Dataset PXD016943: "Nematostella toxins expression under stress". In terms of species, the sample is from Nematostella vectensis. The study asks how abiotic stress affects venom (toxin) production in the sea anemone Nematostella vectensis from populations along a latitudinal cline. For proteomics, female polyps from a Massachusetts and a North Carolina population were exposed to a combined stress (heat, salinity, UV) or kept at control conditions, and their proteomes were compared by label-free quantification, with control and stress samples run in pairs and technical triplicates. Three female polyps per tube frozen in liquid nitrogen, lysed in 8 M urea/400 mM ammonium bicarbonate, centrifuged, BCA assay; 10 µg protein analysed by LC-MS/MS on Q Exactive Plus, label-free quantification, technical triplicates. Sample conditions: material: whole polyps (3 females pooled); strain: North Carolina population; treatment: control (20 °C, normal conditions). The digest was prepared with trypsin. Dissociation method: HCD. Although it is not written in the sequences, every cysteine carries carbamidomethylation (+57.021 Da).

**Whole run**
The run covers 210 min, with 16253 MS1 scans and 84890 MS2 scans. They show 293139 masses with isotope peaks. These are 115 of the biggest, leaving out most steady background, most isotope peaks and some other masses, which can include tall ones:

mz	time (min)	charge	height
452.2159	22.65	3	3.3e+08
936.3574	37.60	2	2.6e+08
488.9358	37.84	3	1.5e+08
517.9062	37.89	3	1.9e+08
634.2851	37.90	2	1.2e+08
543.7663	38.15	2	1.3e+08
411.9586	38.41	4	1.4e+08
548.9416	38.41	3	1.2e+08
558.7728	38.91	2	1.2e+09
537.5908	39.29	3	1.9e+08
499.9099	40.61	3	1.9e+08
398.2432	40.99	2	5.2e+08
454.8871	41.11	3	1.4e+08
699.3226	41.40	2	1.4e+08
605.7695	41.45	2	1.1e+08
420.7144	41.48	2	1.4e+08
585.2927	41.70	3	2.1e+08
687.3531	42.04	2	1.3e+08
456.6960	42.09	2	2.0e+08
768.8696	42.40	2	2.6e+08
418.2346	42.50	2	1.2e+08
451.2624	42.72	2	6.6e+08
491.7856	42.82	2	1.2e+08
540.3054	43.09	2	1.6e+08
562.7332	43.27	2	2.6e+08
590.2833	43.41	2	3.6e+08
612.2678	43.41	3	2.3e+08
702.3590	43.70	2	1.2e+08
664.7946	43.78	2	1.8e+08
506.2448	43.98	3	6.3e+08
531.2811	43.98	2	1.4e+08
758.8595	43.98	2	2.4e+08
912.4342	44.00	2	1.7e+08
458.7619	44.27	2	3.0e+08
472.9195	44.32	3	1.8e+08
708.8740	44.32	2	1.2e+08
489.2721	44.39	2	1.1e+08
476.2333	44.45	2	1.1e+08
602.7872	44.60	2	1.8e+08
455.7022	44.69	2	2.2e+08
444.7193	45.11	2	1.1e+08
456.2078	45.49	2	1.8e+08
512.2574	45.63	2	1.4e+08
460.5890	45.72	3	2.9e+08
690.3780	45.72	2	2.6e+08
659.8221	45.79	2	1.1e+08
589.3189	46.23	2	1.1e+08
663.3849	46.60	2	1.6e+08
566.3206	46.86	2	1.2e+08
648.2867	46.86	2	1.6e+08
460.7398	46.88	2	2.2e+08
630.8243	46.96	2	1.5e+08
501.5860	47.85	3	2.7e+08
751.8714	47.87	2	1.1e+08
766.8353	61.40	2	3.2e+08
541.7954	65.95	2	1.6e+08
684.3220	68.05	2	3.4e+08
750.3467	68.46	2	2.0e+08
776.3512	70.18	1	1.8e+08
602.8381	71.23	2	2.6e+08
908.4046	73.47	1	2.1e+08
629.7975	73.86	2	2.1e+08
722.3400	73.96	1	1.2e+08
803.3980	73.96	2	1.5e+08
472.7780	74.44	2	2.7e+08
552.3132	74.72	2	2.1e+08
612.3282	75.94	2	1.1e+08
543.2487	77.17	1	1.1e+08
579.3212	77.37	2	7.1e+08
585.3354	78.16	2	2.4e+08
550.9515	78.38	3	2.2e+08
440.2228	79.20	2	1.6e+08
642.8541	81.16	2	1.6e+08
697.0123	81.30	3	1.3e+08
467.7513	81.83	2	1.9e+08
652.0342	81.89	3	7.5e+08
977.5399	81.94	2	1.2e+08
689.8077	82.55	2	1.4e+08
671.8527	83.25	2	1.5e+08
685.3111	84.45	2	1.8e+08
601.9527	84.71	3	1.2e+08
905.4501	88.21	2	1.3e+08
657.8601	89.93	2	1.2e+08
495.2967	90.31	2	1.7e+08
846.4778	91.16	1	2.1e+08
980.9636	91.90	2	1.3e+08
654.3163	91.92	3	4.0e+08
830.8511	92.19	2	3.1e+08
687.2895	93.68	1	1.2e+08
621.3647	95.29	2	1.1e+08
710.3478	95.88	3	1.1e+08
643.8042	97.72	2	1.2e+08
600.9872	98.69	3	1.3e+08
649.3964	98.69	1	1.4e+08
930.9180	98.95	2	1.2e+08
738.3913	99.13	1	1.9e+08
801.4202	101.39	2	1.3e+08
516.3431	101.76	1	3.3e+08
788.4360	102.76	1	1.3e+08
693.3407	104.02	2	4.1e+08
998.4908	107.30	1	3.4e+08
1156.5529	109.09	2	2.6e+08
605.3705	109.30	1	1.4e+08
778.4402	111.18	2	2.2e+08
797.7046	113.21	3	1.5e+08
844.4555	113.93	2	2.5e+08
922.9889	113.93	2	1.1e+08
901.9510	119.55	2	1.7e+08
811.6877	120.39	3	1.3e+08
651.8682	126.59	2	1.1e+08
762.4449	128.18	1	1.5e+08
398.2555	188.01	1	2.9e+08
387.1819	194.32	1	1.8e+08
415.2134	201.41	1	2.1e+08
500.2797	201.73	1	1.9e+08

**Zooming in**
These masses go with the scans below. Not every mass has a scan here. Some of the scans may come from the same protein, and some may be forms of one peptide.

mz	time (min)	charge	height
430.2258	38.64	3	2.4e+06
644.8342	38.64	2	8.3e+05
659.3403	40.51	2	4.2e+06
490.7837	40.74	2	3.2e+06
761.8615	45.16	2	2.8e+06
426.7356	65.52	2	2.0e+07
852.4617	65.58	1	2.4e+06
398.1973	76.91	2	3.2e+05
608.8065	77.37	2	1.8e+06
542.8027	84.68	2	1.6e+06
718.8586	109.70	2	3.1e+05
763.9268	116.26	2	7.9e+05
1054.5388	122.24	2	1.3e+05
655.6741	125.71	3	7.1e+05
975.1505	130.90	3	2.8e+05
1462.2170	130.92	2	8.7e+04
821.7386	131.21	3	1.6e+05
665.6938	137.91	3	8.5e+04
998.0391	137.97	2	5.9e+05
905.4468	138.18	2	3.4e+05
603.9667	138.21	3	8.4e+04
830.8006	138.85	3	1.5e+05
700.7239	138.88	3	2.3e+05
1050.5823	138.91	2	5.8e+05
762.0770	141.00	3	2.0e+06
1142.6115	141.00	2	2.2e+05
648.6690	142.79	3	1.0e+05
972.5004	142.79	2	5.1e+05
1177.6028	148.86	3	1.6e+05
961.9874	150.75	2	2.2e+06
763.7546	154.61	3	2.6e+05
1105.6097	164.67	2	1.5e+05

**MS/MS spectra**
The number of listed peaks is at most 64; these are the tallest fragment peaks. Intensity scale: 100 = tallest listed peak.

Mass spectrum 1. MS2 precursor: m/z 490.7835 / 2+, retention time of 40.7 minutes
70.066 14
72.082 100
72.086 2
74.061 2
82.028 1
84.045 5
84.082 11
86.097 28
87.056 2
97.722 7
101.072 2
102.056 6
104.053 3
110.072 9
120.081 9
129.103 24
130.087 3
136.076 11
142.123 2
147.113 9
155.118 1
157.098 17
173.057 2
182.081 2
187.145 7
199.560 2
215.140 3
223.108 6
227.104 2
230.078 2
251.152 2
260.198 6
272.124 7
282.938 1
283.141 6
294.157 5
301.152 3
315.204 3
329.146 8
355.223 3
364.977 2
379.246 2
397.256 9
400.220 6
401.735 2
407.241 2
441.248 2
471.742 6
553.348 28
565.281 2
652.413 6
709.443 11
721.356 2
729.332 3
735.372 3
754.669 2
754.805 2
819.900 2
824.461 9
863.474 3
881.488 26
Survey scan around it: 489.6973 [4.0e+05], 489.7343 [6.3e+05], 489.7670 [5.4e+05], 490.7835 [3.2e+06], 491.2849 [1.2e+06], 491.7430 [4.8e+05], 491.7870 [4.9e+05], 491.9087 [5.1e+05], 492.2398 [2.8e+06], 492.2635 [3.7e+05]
Peaks accounted for: 147.113 y1+ +K; 260.198 y2+ +L; 397.256 y3+ +H; 553.348 y5+ +GV; 652.413 y6+ +V; 709.443 y7+ +G; 355.223 y7++; 824.461 y8+ +D; 881.488 y9+ +G; 441.248 y9++; 157.098 b2+ +VG; 272.124 b3+ +D; 329.146 b4+ +G; 130.087 y1-NH3+; 379.246 y3-H2O+; 863.474 y9-H2O+; 129.103 a2+; 301.152 a4+; 173.057 GD internal; 230.078 GDG internal; 251.152 HL internal; 294.157 GVH internal; 407.241 GVHL internal; 72.082 immonium V; 84.082 immonium K-NH3; 86.097 immonium L/I; 110.072 immonium H
Possible sequences:
#1 VGDGVGVHLK (confidence 0.99)

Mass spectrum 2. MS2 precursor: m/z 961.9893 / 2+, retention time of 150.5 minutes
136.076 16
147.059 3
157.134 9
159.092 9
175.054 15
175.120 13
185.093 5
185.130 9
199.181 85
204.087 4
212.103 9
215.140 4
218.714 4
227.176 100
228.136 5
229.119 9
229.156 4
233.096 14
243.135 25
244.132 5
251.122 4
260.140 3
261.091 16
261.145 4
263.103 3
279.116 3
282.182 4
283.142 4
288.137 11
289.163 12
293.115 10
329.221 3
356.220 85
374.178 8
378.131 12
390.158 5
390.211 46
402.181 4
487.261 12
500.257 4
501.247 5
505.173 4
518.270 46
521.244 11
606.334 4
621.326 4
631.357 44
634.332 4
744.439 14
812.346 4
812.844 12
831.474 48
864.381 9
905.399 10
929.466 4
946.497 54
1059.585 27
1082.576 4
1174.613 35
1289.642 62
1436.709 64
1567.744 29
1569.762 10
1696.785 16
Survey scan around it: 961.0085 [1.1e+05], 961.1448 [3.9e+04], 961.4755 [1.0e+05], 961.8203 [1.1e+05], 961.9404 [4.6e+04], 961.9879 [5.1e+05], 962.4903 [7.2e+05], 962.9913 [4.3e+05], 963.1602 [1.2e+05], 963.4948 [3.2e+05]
Peaks accounted for: 175.120 y1+ +R; 289.163 y2+ +N; 390.211 y3+ +T; 518.270 y4+ +Q; 631.357 y5+ +L; 744.439 y6+ +L; 831.474 y7+ +S; 946.497 y8+ +D; 1059.585 y9+ +L; 1174.613 y10+ +D; 1289.642 y11+ +D; 1436.709 y12+ +F; 1567.744 y13+ +M; 1696.785 y14+ +E; 227.176 b2+ +LL; 356.220 b3+ +E; 487.261 b4+ +M; 634.332 b5+ +F; 864.381 b7+ +DD; 500.257 y4-H2O+; 501.247 y4-NH3+; 929.466 y8-NH3+; 199.181 a2+; 606.334 a5+; 215.140 LE-CO internal; 229.119 DL internal; 233.096 EM-CO internal; 243.135 LE internal; 251.122 MF-CO internal; 261.091 EM internal; 263.103 FD internal; 279.116 MF internal; 374.178 LEM internal; 378.131 FDD internal; 521.244 LEMF internal
Possible sequences:
#1 LLEMFDDLDSLLQTNR (confidence 0.99)

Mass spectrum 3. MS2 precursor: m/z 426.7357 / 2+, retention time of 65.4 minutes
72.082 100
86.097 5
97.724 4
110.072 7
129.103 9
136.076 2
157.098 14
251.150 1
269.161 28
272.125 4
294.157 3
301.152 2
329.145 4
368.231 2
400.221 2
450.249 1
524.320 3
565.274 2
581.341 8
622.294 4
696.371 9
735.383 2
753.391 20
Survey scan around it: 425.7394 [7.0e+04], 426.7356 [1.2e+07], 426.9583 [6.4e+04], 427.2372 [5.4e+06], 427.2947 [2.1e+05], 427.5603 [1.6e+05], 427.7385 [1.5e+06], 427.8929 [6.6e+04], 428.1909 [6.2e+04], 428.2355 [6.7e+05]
Relative to scan 1, this peptide measures about 128.10 Da lighter. The peaks in common include scan 1's b2+, b3+ and b4+. Shifted by that mass: that scan's y3+ to 269.161 (y2+ here), y6+ to 524.320 (y5+ here), y7+ to 581.341 (y6+ here), y8+ to 696.371 (y7+ here), y9+ to 753.391 (y8+ here).
Peaks accounted for: 269.161 y2+ +HL; 368.231 y3+ +V; 524.320 y5+ +VG; 581.341 y6+ +G; 696.371 y7+ +D; 753.391 y8+ +G; 157.098 b2+ +VG; 272.125 b3+ +D; 329.145 b4+ +G; 251.150 y2-H2O+; 735.383 y8-H2O+; 129.103 a2+; 301.152 a4+; 294.157 GVH internal; 72.082 immonium V; 86.097 immonium L/I; 110.072 immonium H
Possible sequences:
#1 VGDGVGVHL (confidence 0.99)

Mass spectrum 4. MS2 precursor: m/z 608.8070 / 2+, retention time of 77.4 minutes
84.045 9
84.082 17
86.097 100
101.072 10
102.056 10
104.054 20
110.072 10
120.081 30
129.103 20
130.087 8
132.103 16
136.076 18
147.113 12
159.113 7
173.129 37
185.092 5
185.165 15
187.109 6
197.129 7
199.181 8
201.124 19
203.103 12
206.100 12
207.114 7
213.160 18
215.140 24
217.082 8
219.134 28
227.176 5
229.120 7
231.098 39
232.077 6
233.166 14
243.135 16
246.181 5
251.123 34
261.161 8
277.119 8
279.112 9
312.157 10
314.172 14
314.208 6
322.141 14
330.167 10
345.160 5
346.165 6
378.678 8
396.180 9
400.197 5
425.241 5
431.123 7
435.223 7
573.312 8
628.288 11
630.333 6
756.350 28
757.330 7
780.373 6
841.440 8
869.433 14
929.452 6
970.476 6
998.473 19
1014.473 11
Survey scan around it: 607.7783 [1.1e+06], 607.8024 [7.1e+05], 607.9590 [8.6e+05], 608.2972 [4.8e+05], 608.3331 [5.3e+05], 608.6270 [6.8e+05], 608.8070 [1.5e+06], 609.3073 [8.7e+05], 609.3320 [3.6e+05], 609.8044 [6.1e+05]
Peaks accounted for: 132.103 y1+ +L; 219.134 y2+ +S; 400.197 b3+ +NRE; 628.288 b5+ +PM; 756.350 b6+ +Q; 378.678 b6++; 869.433 b7+ +L; 435.223 b7++; 998.473 b8+ +E; 201.124 y2-H2O+; 330.167 y3-H2O+; 841.440 a7+; 970.476 a8+; 84.045 immonium E-H2O; 86.097 immonium L/I; 101.072 immonium Q; 102.056 immonium E; 104.054 immonium M
Possible sequences:
#1 NREPMQLESL (confidence 0.99)

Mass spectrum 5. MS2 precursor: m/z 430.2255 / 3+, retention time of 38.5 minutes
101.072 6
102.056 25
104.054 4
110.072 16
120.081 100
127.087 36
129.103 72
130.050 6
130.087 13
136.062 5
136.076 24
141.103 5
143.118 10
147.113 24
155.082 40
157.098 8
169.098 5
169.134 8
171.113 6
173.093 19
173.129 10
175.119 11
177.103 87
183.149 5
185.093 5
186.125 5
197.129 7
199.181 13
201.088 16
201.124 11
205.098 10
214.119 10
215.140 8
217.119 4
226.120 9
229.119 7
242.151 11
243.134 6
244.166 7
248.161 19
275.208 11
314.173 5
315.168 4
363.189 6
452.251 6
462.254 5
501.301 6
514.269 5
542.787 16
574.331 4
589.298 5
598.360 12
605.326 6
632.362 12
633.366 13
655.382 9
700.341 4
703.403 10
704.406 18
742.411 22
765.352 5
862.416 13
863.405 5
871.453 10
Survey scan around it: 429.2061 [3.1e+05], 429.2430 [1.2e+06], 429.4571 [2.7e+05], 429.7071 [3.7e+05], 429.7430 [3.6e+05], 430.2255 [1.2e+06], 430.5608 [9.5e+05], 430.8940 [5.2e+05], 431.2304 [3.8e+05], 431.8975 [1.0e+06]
Peaks accounted for: 147.113 y1+ +K; 275.208 y2+ +K; 501.301 y4+ +PE; 598.360 y5+ +P; 655.382 y6+ +G; 742.411 y7+ +S; 871.453 y8+ +E; 514.269 y10++ +GV; 542.787 y11++ +G; 205.098 b2+ +GF; 129.103 y1-H2O+; 130.087 y1-NH3+; 242.151 y4-H2O++; 177.103 a2+; 214.119 GGV internal; 452.251 PPEK internal; 102.056 immonium E; 120.081 immonium F
Possible sequences:
#1 GFGGVESGPPEKK (confidence 0.99)

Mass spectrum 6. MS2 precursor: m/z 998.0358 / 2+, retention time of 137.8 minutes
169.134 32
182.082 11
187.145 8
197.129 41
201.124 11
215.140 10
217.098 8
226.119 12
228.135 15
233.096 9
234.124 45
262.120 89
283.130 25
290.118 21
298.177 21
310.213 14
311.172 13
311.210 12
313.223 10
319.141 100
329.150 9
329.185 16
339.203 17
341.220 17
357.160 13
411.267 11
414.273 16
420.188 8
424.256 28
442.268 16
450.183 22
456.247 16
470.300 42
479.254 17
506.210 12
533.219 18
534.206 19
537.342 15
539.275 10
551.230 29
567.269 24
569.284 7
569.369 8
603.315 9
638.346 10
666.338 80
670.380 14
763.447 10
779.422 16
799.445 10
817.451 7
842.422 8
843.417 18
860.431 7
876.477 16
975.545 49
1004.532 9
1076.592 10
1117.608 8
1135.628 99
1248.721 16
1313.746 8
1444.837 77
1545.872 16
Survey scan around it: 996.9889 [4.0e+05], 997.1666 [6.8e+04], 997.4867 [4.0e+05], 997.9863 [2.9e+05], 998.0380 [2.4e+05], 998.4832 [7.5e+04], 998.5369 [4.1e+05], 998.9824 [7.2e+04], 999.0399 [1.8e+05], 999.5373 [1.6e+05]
Peaks accounted for: 470.300 y5+; 569.369 y6+ +V; 763.447 y8+ +GH; 1135.628 y12+; 1248.721 y13+ +L; 1444.837 y15+ +PV; 1545.872 y16+ +T; 262.120 b2+ +NF; 319.141 b3+ +G; 450.183 b4+ +M; 551.230 b5+ +T; 860.431 b8+ +PVL; 533.219 b5-H2O+; 534.206 b5-NH3+; 842.422 b8-H2O+; 843.417 b8-NH3+; 234.124 a2+; 169.134 PV-CO internal; 197.129 PV internal; 226.119 PAG internal; 233.096 MT internal; 290.118 GMT internal; 298.177 TPV internal; 310.213 PVL internal; 339.203 PAGL internal; 567.269 PGFAGH internal
Possible sequences:
#1 NFGMTPVLPGFAGHVPAGLL (confidence 0.90)

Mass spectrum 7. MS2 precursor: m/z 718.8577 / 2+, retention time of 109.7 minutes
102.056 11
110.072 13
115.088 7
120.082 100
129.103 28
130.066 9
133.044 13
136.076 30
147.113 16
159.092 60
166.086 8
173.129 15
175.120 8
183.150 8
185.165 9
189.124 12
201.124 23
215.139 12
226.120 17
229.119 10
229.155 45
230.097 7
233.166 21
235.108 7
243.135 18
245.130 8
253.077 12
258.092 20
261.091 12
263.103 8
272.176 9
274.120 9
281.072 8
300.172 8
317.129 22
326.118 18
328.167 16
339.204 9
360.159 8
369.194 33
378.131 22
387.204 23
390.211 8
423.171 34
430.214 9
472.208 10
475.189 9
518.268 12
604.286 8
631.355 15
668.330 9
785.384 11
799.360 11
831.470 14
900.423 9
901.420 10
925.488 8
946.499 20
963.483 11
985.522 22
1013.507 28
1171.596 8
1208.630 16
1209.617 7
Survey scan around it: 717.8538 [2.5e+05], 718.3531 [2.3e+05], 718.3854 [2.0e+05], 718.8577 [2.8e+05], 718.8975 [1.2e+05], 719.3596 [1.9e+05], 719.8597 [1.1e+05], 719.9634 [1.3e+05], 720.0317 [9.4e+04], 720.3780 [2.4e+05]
Against scan 2, the neutral mass is about 486.26 Da lighter. Recurring here: scan 2's y1+, y3+, y4+, y5+, y7+ and y8+.
Peaks accounted for: 175.120 y1+ +R; 390.211 y3+ +TN; 518.268 y4+ +Q; 631.355 y5+ +L; 831.470 y7+ +SL; 946.499 y8+ +D; 263.103 b2+ +FD; 378.131 b3+ +D; 235.108 a2+; 120.082 immonium F
Possible sequences:
#1 FDDLDSLLQTNR (confidence 0.98)

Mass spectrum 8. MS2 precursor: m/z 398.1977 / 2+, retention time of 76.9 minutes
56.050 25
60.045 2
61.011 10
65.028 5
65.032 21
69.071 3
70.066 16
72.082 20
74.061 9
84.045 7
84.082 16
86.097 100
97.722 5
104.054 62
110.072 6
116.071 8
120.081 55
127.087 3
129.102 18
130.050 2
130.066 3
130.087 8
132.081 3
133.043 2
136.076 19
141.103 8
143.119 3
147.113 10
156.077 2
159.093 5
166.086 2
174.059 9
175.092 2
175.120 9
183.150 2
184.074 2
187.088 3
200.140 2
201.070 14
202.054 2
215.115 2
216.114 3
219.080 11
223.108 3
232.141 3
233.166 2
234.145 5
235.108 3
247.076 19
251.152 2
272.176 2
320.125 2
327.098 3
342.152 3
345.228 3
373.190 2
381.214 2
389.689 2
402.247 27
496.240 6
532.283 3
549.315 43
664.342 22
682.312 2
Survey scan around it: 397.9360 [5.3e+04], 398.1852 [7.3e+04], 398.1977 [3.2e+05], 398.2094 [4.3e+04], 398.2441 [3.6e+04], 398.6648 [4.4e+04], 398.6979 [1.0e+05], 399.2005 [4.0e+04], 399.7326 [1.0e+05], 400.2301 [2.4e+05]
Peaks accounted for: 175.120 y1+ +R; 232.141 y2+ +G; 345.228 y3+ +L; 402.247 y4+ +G; 549.315 y5+ +F; 664.342 y6+ +D; 247.076 b2+ +MD; 215.115 y2-NH3+; 532.283 y5-NH3+; 219.080 a2+; 320.125 DFG internal; 86.097 immonium L/I; 104.054 immonium M; 120.081 immonium F
Possible sequences:
#1 MDFGLGR (confidence 0.99)

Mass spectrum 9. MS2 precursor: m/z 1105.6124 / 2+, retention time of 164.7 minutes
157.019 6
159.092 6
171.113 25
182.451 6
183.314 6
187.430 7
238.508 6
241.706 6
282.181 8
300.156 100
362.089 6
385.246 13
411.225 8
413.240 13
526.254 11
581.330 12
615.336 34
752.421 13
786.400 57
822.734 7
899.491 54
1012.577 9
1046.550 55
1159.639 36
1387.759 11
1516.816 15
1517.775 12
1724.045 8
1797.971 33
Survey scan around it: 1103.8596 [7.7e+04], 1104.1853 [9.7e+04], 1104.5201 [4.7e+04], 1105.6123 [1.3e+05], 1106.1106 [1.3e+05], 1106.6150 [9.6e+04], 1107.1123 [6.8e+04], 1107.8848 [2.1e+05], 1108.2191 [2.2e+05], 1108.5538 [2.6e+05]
Peaks accounted for: 615.336 y5+; 786.400 y7+ +GN; 899.491 y8+ +I; 1046.550 y9+ +F; 1159.639 y10+ +L; 1387.759 y12+ +DL; 1797.971 y16+; 171.113 b2+ +LG; 300.156 b3+ +E; 413.240 b4+ +L; 581.330 b6+ +PA; 385.246 a4+; 282.181 LPA internal; 411.225 ELPA internal; 526.254 PALED internal
Possible sequences:
#1 LGELPALEDLLFIGNPLEEK (confidence 0.99)

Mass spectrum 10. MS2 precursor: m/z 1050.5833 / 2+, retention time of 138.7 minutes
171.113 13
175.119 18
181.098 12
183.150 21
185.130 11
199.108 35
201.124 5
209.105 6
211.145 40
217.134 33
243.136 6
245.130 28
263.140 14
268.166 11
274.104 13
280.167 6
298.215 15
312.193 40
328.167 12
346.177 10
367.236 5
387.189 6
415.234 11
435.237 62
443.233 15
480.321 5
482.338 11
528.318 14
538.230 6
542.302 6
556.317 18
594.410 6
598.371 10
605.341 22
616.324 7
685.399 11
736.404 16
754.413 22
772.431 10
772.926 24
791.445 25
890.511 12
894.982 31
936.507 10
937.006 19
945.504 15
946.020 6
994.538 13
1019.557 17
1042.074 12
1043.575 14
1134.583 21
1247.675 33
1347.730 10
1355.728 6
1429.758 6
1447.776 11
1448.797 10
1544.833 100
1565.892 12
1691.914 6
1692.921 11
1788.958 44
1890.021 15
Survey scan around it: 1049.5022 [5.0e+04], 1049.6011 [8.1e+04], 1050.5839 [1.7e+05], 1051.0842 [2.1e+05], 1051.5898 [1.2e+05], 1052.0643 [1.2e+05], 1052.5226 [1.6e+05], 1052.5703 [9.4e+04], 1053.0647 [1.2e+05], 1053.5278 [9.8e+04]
Peaks accounted for: 175.119 y1+ +R; 435.237 y3+ +PY; 605.341 y5+ +GI; 791.445 y7+ +SV; 890.511 y8+ +V; 1019.557 y9+ +E; 1134.583 y10+ +D; 1247.675 y11+ +L; 1447.776 y13+ +TV; 1544.833 y14+ +P; 772.926 y14++; 1691.914 y15+ +F; 1788.958 y16+ +P; 894.982 y16++; 1890.021 y17+ +T; 945.504 y17++; 211.145 b2+ +IP; 312.193 b3+ +T; 556.317 b5+ +PF; 754.413 b7+ +PT; 1429.758 y13-H2O+; 936.507 y17-H2O++; 736.404 b7-H2O+; 183.150 a2+; 528.318 a5+; 1042.074 parent-NH3++; 171.113 GI internal; 181.098 PT-H2O internal; 199.108 PT internal; 201.124 TV internal; 217.134 PF-CO internal; 245.130 PF internal; 268.166 GIP internal; 328.167 TPF-H2O internal; 346.177 TPF internal; 367.236 VGIP internal; 443.233 PTPF internal; 542.302 PFPTV internal; 937.006 y17-H2O++ isotope; 1692.921 y15+ isotope
Possible sequences:
#1 IPTPFPTVLDEVSVGIPYR (confidence 0.99)

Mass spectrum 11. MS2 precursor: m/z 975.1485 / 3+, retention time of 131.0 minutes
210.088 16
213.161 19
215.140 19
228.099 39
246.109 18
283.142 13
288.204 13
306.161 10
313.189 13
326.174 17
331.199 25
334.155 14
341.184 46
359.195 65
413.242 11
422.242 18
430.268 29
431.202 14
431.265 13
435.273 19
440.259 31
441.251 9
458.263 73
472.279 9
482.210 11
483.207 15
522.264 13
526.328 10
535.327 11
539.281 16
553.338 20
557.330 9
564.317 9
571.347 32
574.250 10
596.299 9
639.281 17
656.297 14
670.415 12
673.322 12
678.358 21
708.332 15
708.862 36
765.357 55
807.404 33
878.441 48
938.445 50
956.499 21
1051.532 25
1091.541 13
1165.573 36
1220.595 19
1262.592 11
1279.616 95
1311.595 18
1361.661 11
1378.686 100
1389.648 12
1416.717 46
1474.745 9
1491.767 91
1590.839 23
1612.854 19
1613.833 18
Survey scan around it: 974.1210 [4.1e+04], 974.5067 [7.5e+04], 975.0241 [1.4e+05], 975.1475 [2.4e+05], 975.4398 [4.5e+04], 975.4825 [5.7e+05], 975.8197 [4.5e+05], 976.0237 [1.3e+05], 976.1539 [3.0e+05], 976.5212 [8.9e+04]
Peaks accounted for: 522.264 y5+; 708.332 y7+ +GE; 765.357 y8+ +G; 878.441 y9+ +L; 1091.541 y11+ +NV; 1220.595 y12+ +E; 1416.717 y14+ +PV; 708.862 y14++; 1612.854 y16+ +PV; 574.250 b6+; 673.322 b7+ +V; 1311.595 b12+; 656.297 b7-NH3+; 326.174 PVE internal; 539.281 PVENV internal
Possible sequences:
#1 ASNTAEVYFDNVPVPVENVLGGEGNGFK (confidence 0.90)

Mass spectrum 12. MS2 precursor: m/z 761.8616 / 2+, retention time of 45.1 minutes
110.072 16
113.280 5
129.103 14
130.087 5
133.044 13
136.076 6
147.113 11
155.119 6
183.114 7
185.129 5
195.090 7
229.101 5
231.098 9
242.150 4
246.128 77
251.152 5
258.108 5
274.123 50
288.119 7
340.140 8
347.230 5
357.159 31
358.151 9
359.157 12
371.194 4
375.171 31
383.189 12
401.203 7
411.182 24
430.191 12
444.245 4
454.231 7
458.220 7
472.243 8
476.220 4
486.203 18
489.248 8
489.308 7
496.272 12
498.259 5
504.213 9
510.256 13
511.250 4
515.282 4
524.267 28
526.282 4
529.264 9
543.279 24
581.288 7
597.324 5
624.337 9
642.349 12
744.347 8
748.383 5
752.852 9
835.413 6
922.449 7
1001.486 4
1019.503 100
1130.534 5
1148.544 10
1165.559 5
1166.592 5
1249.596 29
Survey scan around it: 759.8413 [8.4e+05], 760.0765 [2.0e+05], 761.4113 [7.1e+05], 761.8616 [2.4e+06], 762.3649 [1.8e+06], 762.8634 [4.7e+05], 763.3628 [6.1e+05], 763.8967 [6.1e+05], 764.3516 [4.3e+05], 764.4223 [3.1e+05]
Peaks accounted for: 147.113 y1+ +K; 347.230 y3+ +SI; 489.308 y5+ +AA; 748.383 y8+ +GSD; 835.413 y9+ +S; 922.449 y10+ +S; 1019.503 y11+ +P; 510.256 y11++; 1148.544 y12+ +E; 1249.596 y13+ +T; 274.123 b2+ +CL; 375.171 b3+ +T; 504.213 b4+ +E; 129.103 y1-H2O+; 130.087 y1-NH3+; 1001.486 y11-H2O+; 1130.534 y12-H2O+; 357.159 b3-H2O+; 486.203 b4-H2O+; 133.044 a1+; 246.128 a2+; 476.220 a4+; 752.852 parent-H2O++; 231.098 TE internal; 258.108 DAA internal
Possible sequences:
#1 CLTEPSSGSDAASIK (confidence 0.99)

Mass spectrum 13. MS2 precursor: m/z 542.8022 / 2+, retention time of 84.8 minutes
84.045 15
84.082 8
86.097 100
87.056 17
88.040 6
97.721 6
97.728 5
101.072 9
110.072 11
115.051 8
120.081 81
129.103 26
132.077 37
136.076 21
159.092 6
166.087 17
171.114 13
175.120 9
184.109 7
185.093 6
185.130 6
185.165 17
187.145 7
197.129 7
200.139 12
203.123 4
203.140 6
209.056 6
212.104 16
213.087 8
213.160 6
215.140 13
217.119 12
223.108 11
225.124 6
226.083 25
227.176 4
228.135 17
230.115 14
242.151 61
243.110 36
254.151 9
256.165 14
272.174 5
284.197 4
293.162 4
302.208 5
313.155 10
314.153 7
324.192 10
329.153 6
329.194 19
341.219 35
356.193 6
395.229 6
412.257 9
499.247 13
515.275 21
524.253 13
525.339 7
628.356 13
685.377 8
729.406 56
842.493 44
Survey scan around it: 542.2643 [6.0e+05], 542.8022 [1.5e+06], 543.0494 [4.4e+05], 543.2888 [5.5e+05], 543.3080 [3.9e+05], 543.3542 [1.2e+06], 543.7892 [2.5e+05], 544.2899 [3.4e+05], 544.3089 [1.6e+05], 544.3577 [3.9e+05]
Peaks accounted for: 175.120 y1+ +R; 272.174 y2+ +P; 329.194 y3+ +G; 515.275 y4+ +W; 628.356 y5+ +L; 729.406 y6+ +T; 842.493 y7+ +I; 243.110 b2+ +NQ; 356.193 b3+ +I; 226.083 b2-NH3+; 87.056 a1+; 84.045 immonium Q-NH3; 86.097 immonium L/I; 101.072 immonium Q; 159.092 immonium W
Possible sequences:
#1 NQITLWGPR (confidence 0.99)

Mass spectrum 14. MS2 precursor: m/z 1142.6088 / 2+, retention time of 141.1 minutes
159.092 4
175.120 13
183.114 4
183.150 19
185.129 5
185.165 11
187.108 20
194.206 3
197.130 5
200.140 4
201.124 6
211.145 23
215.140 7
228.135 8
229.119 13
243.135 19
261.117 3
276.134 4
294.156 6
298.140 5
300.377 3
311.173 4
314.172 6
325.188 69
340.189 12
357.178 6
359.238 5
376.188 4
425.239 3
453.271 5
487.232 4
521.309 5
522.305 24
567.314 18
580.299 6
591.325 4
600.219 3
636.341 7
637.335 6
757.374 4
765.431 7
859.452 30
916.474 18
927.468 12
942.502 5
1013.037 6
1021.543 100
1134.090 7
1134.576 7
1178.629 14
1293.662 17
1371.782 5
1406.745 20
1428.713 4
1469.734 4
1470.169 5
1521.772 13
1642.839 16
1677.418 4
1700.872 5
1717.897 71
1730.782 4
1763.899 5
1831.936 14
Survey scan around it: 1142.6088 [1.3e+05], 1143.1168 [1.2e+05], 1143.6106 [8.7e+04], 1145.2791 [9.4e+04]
Peaks accounted for: 175.120 y1+ +R; 359.238 y3+ +AL; 522.305 y4+ +Y; 637.335 y5+ +D; 765.431 y6+ +K; 1178.629 y9+ +NWI; 1293.662 y10+ +D; 1406.745 y11+ +L; 1521.772 y12+ +D; 1717.897 y14+ +PV; 859.452 y14++; 1831.936 y15+ +N; 916.474 y15++; 1021.543 y17++ +PL; 243.135 b2+ +LE; 340.189 b3+ +P; 453.271 b4+ +L; 567.314 b5+ +N; 1700.872 y14-NH3+; 1013.037 y17-NH3++; 215.140 a2+; 1134.090 parent-NH3++; 183.150 PL-CO internal; 185.129 AL internal; 197.130 PV internal; 200.140 LN-CO internal; 201.124 DL-CO internal; 211.145 PL internal; 228.135 LN internal; 229.119 DL internal; 311.173 NPV internal; 325.188 PLN internal; 425.239 PVDL internal; 521.309 PLNPV internal; 636.341 PLNPVD internal; 159.092 immonium W
Possible sequences:
#1 LEPLNPVDLDNWIKDYALR (confidence 0.99)

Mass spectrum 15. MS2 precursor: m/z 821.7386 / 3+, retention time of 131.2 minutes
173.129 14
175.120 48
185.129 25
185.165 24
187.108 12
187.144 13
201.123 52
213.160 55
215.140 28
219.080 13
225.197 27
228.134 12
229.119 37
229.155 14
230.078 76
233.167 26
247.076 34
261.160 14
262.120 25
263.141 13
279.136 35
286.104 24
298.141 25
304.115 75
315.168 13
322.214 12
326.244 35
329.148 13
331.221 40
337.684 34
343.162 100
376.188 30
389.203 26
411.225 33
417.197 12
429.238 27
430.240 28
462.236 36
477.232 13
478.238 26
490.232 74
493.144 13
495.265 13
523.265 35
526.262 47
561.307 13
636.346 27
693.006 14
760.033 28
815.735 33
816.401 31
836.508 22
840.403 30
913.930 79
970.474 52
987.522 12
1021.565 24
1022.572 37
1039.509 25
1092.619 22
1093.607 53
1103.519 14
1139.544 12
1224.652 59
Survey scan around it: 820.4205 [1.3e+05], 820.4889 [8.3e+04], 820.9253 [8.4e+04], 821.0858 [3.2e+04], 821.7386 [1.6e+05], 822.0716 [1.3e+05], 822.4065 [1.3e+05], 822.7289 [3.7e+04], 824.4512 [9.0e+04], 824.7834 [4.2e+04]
Peaks accounted for: 175.120 y1+ +R; 331.221 y2+ +R; 337.684 y5++ +EVD; 526.262 y8++ +VYD; 840.403 y14++; 913.930 y15++ +F; 970.474 y16++ +L; 1139.544 y19++ +SNH; 760.033 y19+++; 185.129 b2+ +AL; 523.265 b5+ +SNH; 636.346 b6+ +L; 495.265 a5+; 815.735 parent-NH3+++; 315.168 LSN internal
Possible sequences:
#1 ALSNHLFEELAADVYDEVDRR via the M+1 peak (confidence 0.90)

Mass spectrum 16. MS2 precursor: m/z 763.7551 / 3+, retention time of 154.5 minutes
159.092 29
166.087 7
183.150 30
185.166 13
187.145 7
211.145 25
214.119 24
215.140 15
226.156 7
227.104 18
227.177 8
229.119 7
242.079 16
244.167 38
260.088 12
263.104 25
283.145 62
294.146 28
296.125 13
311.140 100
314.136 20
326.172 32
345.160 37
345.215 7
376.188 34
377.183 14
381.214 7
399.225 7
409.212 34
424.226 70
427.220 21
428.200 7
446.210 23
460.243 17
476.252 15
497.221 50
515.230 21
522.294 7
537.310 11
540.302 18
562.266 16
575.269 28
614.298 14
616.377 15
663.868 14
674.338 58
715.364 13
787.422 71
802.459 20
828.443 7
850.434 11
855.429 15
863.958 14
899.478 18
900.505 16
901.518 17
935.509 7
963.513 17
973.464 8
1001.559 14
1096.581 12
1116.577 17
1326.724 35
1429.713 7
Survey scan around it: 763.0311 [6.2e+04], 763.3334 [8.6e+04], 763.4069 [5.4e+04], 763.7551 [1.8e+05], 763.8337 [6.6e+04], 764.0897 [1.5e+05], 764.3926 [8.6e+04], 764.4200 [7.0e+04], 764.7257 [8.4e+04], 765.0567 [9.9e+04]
Peaks accounted for: 244.167 y2+ +PK; 345.215 y3+ +T; 460.243 y4+ +D; 575.269 y5+ +D; 674.338 y6+ +V; 787.422 y7+ +L; 900.505 y8+ +L; 1001.559 y9+ +T; 1116.577 y10+ +D; 1326.724 y12+ +PL; 663.868 y12++; 828.443 y15++ +ESL; 311.140 b2+ +YF; 424.226 b3+ +I; 537.310 b4+ +L; 850.434 b7+ +PES; 963.513 b8+ +L; 226.156 y2-H2O+; 283.145 a2+; 183.150 LP-CO internal; 187.145 TL-CO internal; 211.145 LP internal; 215.140 TL internal; 227.104 PE internal; 227.177 IL internal; 229.119 LD internal; 296.125 PES-H2O internal; 314.136 PES internal; 326.172 PLD internal; 427.220 LPES internal; 540.302 PLDTL internal
Possible sequences:
#1 YFILPESLPLDTLLVDDTPK (confidence 0.99)

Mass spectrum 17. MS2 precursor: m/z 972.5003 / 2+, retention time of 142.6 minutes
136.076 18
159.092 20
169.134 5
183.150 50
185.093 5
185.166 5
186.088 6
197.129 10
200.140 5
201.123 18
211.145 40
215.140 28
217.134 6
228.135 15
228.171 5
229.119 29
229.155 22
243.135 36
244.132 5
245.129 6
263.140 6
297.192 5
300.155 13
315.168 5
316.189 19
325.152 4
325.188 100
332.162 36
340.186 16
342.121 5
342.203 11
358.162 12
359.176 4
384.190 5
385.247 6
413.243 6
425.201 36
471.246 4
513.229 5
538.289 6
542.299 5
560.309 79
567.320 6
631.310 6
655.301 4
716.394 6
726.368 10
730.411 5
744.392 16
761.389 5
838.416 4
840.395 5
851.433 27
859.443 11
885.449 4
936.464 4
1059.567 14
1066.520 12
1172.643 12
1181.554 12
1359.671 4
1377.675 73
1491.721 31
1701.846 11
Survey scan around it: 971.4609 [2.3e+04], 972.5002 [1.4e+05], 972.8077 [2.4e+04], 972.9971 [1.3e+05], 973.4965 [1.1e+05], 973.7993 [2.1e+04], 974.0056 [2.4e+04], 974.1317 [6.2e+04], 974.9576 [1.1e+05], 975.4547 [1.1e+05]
Compared with scan 14, the neutral mass is about 340.22 Da lighter. Shared peaks include scan 14's b2+, b3+ and b5+. Moved by the same mass: scan 14's y9+ to 838.416 (y6+ here), y11+ to 1066.520 (y8+ here), y12+ to 1181.554 (y9+ here), y14+ to 1377.675 (y11+ here), y15+ to 1491.721 (y12+ here).
Peaks accounted for: 425.201 y3+ +KDY; 538.289 y4+ +I; 838.416 y6+ +NW; 1066.520 y8+ +LD; 1181.554 y9+ +D; 1377.675 y11+ +PV; 1491.721 y12+ +N; 1701.846 y14+ +PL; 851.433 y14++; 243.135 b2+ +LE; 340.186 b3+ +P; 567.320 b5+ +LN; 1359.671 y11-H2O+; 215.140 a2+; 325.188 PLN internal; 136.076 immonium Y; 159.092 immonium W
Possible sequences:
#1 LEPLNPVDLDNWIKDY (confidence 0.99)

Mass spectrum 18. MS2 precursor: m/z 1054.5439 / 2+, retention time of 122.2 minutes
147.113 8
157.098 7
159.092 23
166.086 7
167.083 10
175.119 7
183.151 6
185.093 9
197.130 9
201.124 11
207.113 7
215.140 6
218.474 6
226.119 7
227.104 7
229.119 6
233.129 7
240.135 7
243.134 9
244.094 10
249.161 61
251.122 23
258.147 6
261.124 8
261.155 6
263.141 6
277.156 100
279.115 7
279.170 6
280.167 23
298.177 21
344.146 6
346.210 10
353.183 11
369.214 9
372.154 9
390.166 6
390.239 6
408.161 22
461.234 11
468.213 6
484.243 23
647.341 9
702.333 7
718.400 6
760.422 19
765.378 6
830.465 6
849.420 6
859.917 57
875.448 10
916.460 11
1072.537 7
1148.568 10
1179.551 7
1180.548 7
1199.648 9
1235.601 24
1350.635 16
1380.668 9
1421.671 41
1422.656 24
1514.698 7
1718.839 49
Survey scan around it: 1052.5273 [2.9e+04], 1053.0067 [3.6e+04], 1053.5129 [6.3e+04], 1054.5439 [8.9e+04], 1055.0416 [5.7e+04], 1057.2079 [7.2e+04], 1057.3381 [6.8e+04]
Peaks accounted for: 147.113 y1+ +K; 346.210 y3+ +AQ; 461.234 y4+ +D; 647.341 y6+ +SV; 760.422 y7+ +L; 875.448 y8+ +D; 1148.568 y10+ +CL; 1235.601 y11+ +S; 1350.635 y12+ +D; 1421.671 y13+ +A; 1718.839 y16+ +PSI; 859.917 y16++; 916.460 y17++ +I; 277.156 b2+ +YL; 390.239 b3+ +I; 258.147 y2-NH3+; 702.333 y13-H2O++; 249.161 a2+; 157.098 PS-CO internal; 167.083 PS-H2O internal; 185.093 PS internal; 201.124 SI internal; 229.119 LD internal; 280.167 IPS-H2O internal; 298.177 IPS internal; 369.214 PSIA internal; 484.243 PSIAD internal
Possible sequences:
#1 YLIPSIADSCLDLSVDAQK (confidence 0.99)

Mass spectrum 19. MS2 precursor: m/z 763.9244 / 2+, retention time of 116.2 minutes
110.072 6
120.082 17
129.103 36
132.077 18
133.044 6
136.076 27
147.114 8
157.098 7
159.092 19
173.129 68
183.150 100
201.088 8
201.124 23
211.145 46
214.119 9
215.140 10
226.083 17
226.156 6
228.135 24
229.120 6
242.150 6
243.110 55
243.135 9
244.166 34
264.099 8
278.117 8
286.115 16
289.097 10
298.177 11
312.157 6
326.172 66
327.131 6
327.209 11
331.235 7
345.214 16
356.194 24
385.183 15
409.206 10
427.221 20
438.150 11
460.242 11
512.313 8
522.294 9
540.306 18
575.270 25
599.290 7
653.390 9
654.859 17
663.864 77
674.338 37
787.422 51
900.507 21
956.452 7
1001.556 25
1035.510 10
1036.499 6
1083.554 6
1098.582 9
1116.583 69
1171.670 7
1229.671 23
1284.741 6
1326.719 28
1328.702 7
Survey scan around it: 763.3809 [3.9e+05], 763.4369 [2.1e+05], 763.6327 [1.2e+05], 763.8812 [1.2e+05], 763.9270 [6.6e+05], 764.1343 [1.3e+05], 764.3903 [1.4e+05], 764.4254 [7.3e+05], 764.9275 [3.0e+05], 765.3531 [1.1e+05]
Compared with scan 16, the neutral mass is about 762.41 Da lighter. Shared peaks include that scan's y5+, y6+, y7+, y8+, y9+, y10+, y12+ and y12++.
Peaks accounted for: 147.114 y1+ +K; 244.166 y2+ +P; 345.214 y3+ +T; 460.242 y4+ +D; 575.270 y5+ +D; 674.338 y6+ +V; 787.422 y7+ +L; 900.507 y8+ +L; 1001.556 y9+ +T; 1116.583 y10+ +D; 1229.671 y11+ +L; 1326.719 y12+ +P; 663.864 y12++; 201.124 b2+ +SL; 298.177 b3+ +P; 129.103 y1-H2O+; 226.156 y2-H2O+; 1098.582 y10-H2O+; 654.859 y12-H2O++; 173.129 a2+; 183.150 LP-CO internal; 211.145 LP internal; 215.140 TL internal; 229.120 LD internal; 326.172 PLD internal; 427.221 PLDT internal; 540.306 PLDTL internal; 653.390 PLDTLL internal
Possible sequences:
#1 SLPLDTLLVDDTPK (confidence 0.99)

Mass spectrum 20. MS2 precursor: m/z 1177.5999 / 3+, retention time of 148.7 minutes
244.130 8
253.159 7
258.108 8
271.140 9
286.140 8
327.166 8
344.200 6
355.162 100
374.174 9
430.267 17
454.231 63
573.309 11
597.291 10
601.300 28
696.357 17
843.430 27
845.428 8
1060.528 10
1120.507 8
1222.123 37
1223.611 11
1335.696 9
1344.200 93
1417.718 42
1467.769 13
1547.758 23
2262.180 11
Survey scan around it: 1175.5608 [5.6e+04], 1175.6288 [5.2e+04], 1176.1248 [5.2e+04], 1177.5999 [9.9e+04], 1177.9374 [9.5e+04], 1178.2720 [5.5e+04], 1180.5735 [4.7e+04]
Peaks accounted for: 430.267 y4+; 1222.123 y21++; 1417.718 y24++ +FPF; 597.291 b5+; 696.357 b6+ +V; 843.430 b7+ +F; 258.108 EQ internal; 344.200 VFP internal; 355.162 PEQ internal; 374.174 FPE internal; 454.231 PEQV internal; 601.300 PEQVF internal
Possible sequences:
#1 LEPEQVFPFPEVLTQDQEEELRAFVEPVSK via the M+1 peak (confidence 0.60)

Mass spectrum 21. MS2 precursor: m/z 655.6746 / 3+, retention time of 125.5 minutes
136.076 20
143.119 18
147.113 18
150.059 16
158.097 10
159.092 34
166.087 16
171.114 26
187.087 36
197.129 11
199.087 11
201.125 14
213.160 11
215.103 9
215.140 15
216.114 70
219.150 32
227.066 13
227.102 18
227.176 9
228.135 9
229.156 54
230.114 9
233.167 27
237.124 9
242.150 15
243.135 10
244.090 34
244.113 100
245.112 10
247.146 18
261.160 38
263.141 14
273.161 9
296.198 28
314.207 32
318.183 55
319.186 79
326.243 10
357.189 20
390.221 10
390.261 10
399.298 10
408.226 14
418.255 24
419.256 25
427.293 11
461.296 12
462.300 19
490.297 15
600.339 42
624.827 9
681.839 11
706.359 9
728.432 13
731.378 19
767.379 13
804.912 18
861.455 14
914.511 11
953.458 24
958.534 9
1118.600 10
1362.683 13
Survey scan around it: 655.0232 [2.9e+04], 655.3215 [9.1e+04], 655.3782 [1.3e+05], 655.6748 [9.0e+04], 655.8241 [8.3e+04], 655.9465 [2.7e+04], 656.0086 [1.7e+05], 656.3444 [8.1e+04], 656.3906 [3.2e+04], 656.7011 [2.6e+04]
Peaks accounted for: 147.113 y1+ +K; 600.339 y5+; 728.432 y6+ +K; 914.511 y7+ +W; 1118.600 y9+ +GF; 1362.683 y11+ +DE; 681.839 y11++; 731.378 y12++ +V; 804.912 y13++ +F; 861.455 y14++ +L; 357.189 b3+ +GWL; 216.114 a2+; 159.092 immonium W
Possible sequences:
#1 GWLFVDEGFWKPDQIK (confidence 0.99)

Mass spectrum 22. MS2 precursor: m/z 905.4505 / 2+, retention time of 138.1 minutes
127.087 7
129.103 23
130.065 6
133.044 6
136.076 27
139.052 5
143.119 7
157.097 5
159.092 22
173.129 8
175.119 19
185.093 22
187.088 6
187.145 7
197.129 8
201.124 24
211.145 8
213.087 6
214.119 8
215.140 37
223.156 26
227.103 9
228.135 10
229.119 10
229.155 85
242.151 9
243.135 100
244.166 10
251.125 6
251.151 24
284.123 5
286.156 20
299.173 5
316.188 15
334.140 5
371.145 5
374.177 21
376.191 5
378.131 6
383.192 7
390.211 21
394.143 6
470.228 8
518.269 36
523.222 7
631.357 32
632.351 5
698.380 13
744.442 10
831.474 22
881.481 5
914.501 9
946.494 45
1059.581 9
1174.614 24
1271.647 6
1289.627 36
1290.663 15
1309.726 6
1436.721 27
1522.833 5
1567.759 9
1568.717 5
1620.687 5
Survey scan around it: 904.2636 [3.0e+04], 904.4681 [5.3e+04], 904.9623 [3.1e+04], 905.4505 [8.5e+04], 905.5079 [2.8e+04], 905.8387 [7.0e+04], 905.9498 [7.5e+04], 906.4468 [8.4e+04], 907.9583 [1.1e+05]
Relative to scan 2, this peptide measures about 113.08 Da lighter. The peaks in common include scan 2's y6+, y7+, y8+, y9+, y10+, y11+, y12+ and y13+. Moved by the same mass: scan 2's b3+ to 243.135 (b2+ here), b4+ to 374.177 (b3+ here).
Peaks accounted for: 175.119 y1+ +R; 390.211 y3+ +TN; 518.269 y4+ +Q; 631.357 y5+ +L; 744.442 y6+ +L; 831.474 y7+ +S; 946.494 y8+ +D; 1059.581 y9+ +L; 1174.614 y10+ +D; 1289.627 y11+ +D; 1436.721 y12+ +F; 1567.759 y13+ +M; 243.135 b2+ +LE; 374.177 b3+ +M; 1271.647 y11-H2O+; 215.140 a2+; 173.129 SL-CO internal; 201.124 SL internal; 229.119 DL internal; 242.151 LQ internal; 378.131 FDD internal; 394.143 MFD internal
Possible sequences:
#1 LEMFDDLDSLLQTNR (confidence 0.90)

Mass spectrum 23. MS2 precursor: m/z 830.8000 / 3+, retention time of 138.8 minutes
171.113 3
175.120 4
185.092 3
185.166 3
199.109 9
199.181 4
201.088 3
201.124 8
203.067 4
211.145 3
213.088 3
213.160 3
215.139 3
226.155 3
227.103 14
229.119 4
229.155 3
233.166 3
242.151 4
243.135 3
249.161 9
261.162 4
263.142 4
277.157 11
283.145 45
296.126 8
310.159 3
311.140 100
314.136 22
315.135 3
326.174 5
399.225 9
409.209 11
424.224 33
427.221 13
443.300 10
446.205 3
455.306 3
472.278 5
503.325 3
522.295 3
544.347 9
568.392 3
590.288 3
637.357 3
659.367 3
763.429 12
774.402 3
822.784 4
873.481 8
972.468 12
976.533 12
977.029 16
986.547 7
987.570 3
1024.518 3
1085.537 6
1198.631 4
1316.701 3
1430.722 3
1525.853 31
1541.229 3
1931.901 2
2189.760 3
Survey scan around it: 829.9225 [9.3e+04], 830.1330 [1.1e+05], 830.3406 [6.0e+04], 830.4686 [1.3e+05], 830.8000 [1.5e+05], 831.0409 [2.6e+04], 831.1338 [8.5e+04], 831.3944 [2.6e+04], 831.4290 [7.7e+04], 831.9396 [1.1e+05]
Peaks accounted for: 443.300 y4+; 544.347 y5+ +T; 774.402 y7+ +DD; 986.547 y9+ +LV; 1525.853 y14+; 763.429 y14++; 976.533 y18++; 311.140 b2+ +YF; 424.224 b3+ +I; 201.124 y2-NH3+; 283.145 a2+; 171.113 TP-CO internal; 185.166 LV-CO internal; 199.109 TP internal; 211.145 LP internal; 213.160 LV internal; 215.139 TL internal; 226.155 PK internal; 227.103 PE internal; 229.119 LD internal; 233.166 FI-CO internal; 261.162 FI internal; 296.126 PES-H2O internal; 314.136 PES internal; 326.174 PLD internal; 427.221 LPES internal; 637.357 PESLPL internal; 977.029 y18++ isotope
Possible sequences:
#1 YFILPESLPLDTLLVDDTPKAK via the M+2 peak (confidence 0.90)

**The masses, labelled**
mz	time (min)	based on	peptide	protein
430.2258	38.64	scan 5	GFGGVESGPPEKK	Very long-chain specific acyl-CoA dehydrogenase, mitochondrial (A7SA87)
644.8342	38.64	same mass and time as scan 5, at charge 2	GFGGVESGPPEKK	Very long-chain specific acyl-CoA dehydrogenase, mitochondrial (A7SA87)
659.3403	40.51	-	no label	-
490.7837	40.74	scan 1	VGDGVGVHLK	H15 domain-containing protein (A7RJM2)
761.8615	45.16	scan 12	CLTEPSSGSDAASIK	Very long-chain specific acyl-CoA dehydrogenase, mitochondrial (A7SA87)
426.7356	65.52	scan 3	VGDGVGVHL	H15 domain-containing protein (A7RJM2)
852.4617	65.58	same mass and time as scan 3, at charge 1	VGDGVGVHL	H15 domain-containing protein (A7RJM2)
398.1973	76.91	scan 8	MDFGLGR	Very long-chain specific acyl-CoA dehydrogenase, mitochondrial (A7SA87)
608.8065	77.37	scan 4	NREPMQLESL	Small nuclear ribonucleoprotein Sm D1 (A7T8X0)
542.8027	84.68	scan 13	NQITLWGPR	Alpha-N-acetylglucosaminidase (A7RQ06)
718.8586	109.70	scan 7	FDDLDSLLQTNR	Alpha-N-acetylglucosaminidase (A7RQ06)
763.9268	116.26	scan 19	SLPLDTLLVDDTPK	Small nuclear ribonucleoprotein Sm D1 (A7T8X0)
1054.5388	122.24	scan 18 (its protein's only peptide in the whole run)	YLIPSIADSCLDLSVDAQK	Arf-GAP domain-containing protein (A7RWJ1) (rests on one peptide)
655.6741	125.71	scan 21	GWLFVDEGFWKPDQIK	Alpha-N-acetylglucosaminidase (A7RQ06)
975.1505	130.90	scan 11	ASNTAEVYFDNVPVPVENVLGGEGNGFK	Very long-chain specific acyl-CoA dehydrogenase, mitochondrial (A7SA87)
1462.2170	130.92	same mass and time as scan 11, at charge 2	ASNTAEVYFDNVPVPVENVLGGEGNGFK	Very long-chain specific acyl-CoA dehydrogenase, mitochondrial (A7SA87)
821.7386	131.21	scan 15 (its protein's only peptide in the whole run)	ALSNHLFEELAADVYDEVDRR via the M+1 peak	Arf-GAP domain-containing protein (A7RWJ1) (rests on one peptide)
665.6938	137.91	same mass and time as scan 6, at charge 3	NFGMTPVLPGFAGHVPAGLL	Alpha-N-acetylglucosaminidase (A7RQ06)
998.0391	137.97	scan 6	NFGMTPVLPGFAGHVPAGLL	Alpha-N-acetylglucosaminidase (A7RQ06)
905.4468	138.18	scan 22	LEMFDDLDSLLQTNR	Alpha-N-acetylglucosaminidase (A7RQ06)
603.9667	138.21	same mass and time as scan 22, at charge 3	LEMFDDLDSLLQTNR	Alpha-N-acetylglucosaminidase (A7RQ06)
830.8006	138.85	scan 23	YFILPESLPLDTLLVDDTPKAK via the M+2 peak	Small nuclear ribonucleoprotein Sm D1 (A7T8X0)
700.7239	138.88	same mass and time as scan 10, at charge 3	IPTPFPTVLDEVSVGIPYR	Alpha-N-acetylglucosaminidase (A7RQ06)
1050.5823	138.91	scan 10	IPTPFPTVLDEVSVGIPYR	Alpha-N-acetylglucosaminidase (A7RQ06)
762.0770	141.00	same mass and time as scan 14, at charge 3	LEPLNPVDLDNWIKDYALR	Alpha-N-acetylglucosaminidase (A7RQ06)
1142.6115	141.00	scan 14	LEPLNPVDLDNWIKDYALR	Alpha-N-acetylglucosaminidase (A7RQ06)
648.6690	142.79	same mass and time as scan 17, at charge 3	LEPLNPVDLDNWIKDY	Alpha-N-acetylglucosaminidase (A7RQ06)
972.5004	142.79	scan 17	LEPLNPVDLDNWIKDY	Alpha-N-acetylglucosaminidase (A7RQ06)
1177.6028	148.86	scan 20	LEPEQVFPFPEVLTQDQEEELRAFVEPVSK via the M+1 peak (uncertain)	Very long-chain specific acyl-CoA dehydrogenase, mitochondrial (A7SA87), if the peptide is right
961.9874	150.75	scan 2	LLEMFDDLDSLLQTNR	Alpha-N-acetylglucosaminidase (A7RQ06)
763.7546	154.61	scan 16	YFILPESLPLDTLLVDDTPK	Small nuclear ribonucleoprotein Sm D1 (A7T8X0)
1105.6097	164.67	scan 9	LGELPALEDLLFIGNPLEEK	Dynein axonemal light chain 1 (A7RP35)

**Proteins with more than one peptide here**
- Scans 1 and 3: 2 peptides of H15 domain-containing protein (NEMVEDRAFT_v1g198083, A7RJM2). These scans cover residues 54-63 of its 162 residues.
- Scans 2, 6, 7, 10, 13, 14, 17, 21 and 22: 9 peptides of Alpha-N-acetylglucosaminidase (NEMVEDRAFT_v1g89359, A7RQ06). These scans cover residues 48-66, 173-192, 289-304, 402-420, 536-551 and 581-589 of its 675 residues.
- Scans 4, 16, 19 and 23: 4 peptides of Small nuclear ribonucleoprotein Sm D1 (NEMVEDRAFT_v1g223956, A7T8X0). These scans cover residues 49-58 and 67-88 of its 128 residues.
- Scans 5, 8, 11 and 12: 4 peptides of Very long-chain specific acyl-CoA dehydrogenase, mitochondrial (NEMVEDRAFT_v1g226991, A7SA87). These scans cover residues 141-155, 213-225, 230-257 and 428-434 of its 580 residues. Scan 20 may belong here too.
- Scans 15 and 18: 2 peptides of Arf-GAP domain-containing protein (NEMVEDRAFT_v1g241184, A7RWJ1). These scans cover residues 245-263 and 270-290 of its 692 residues.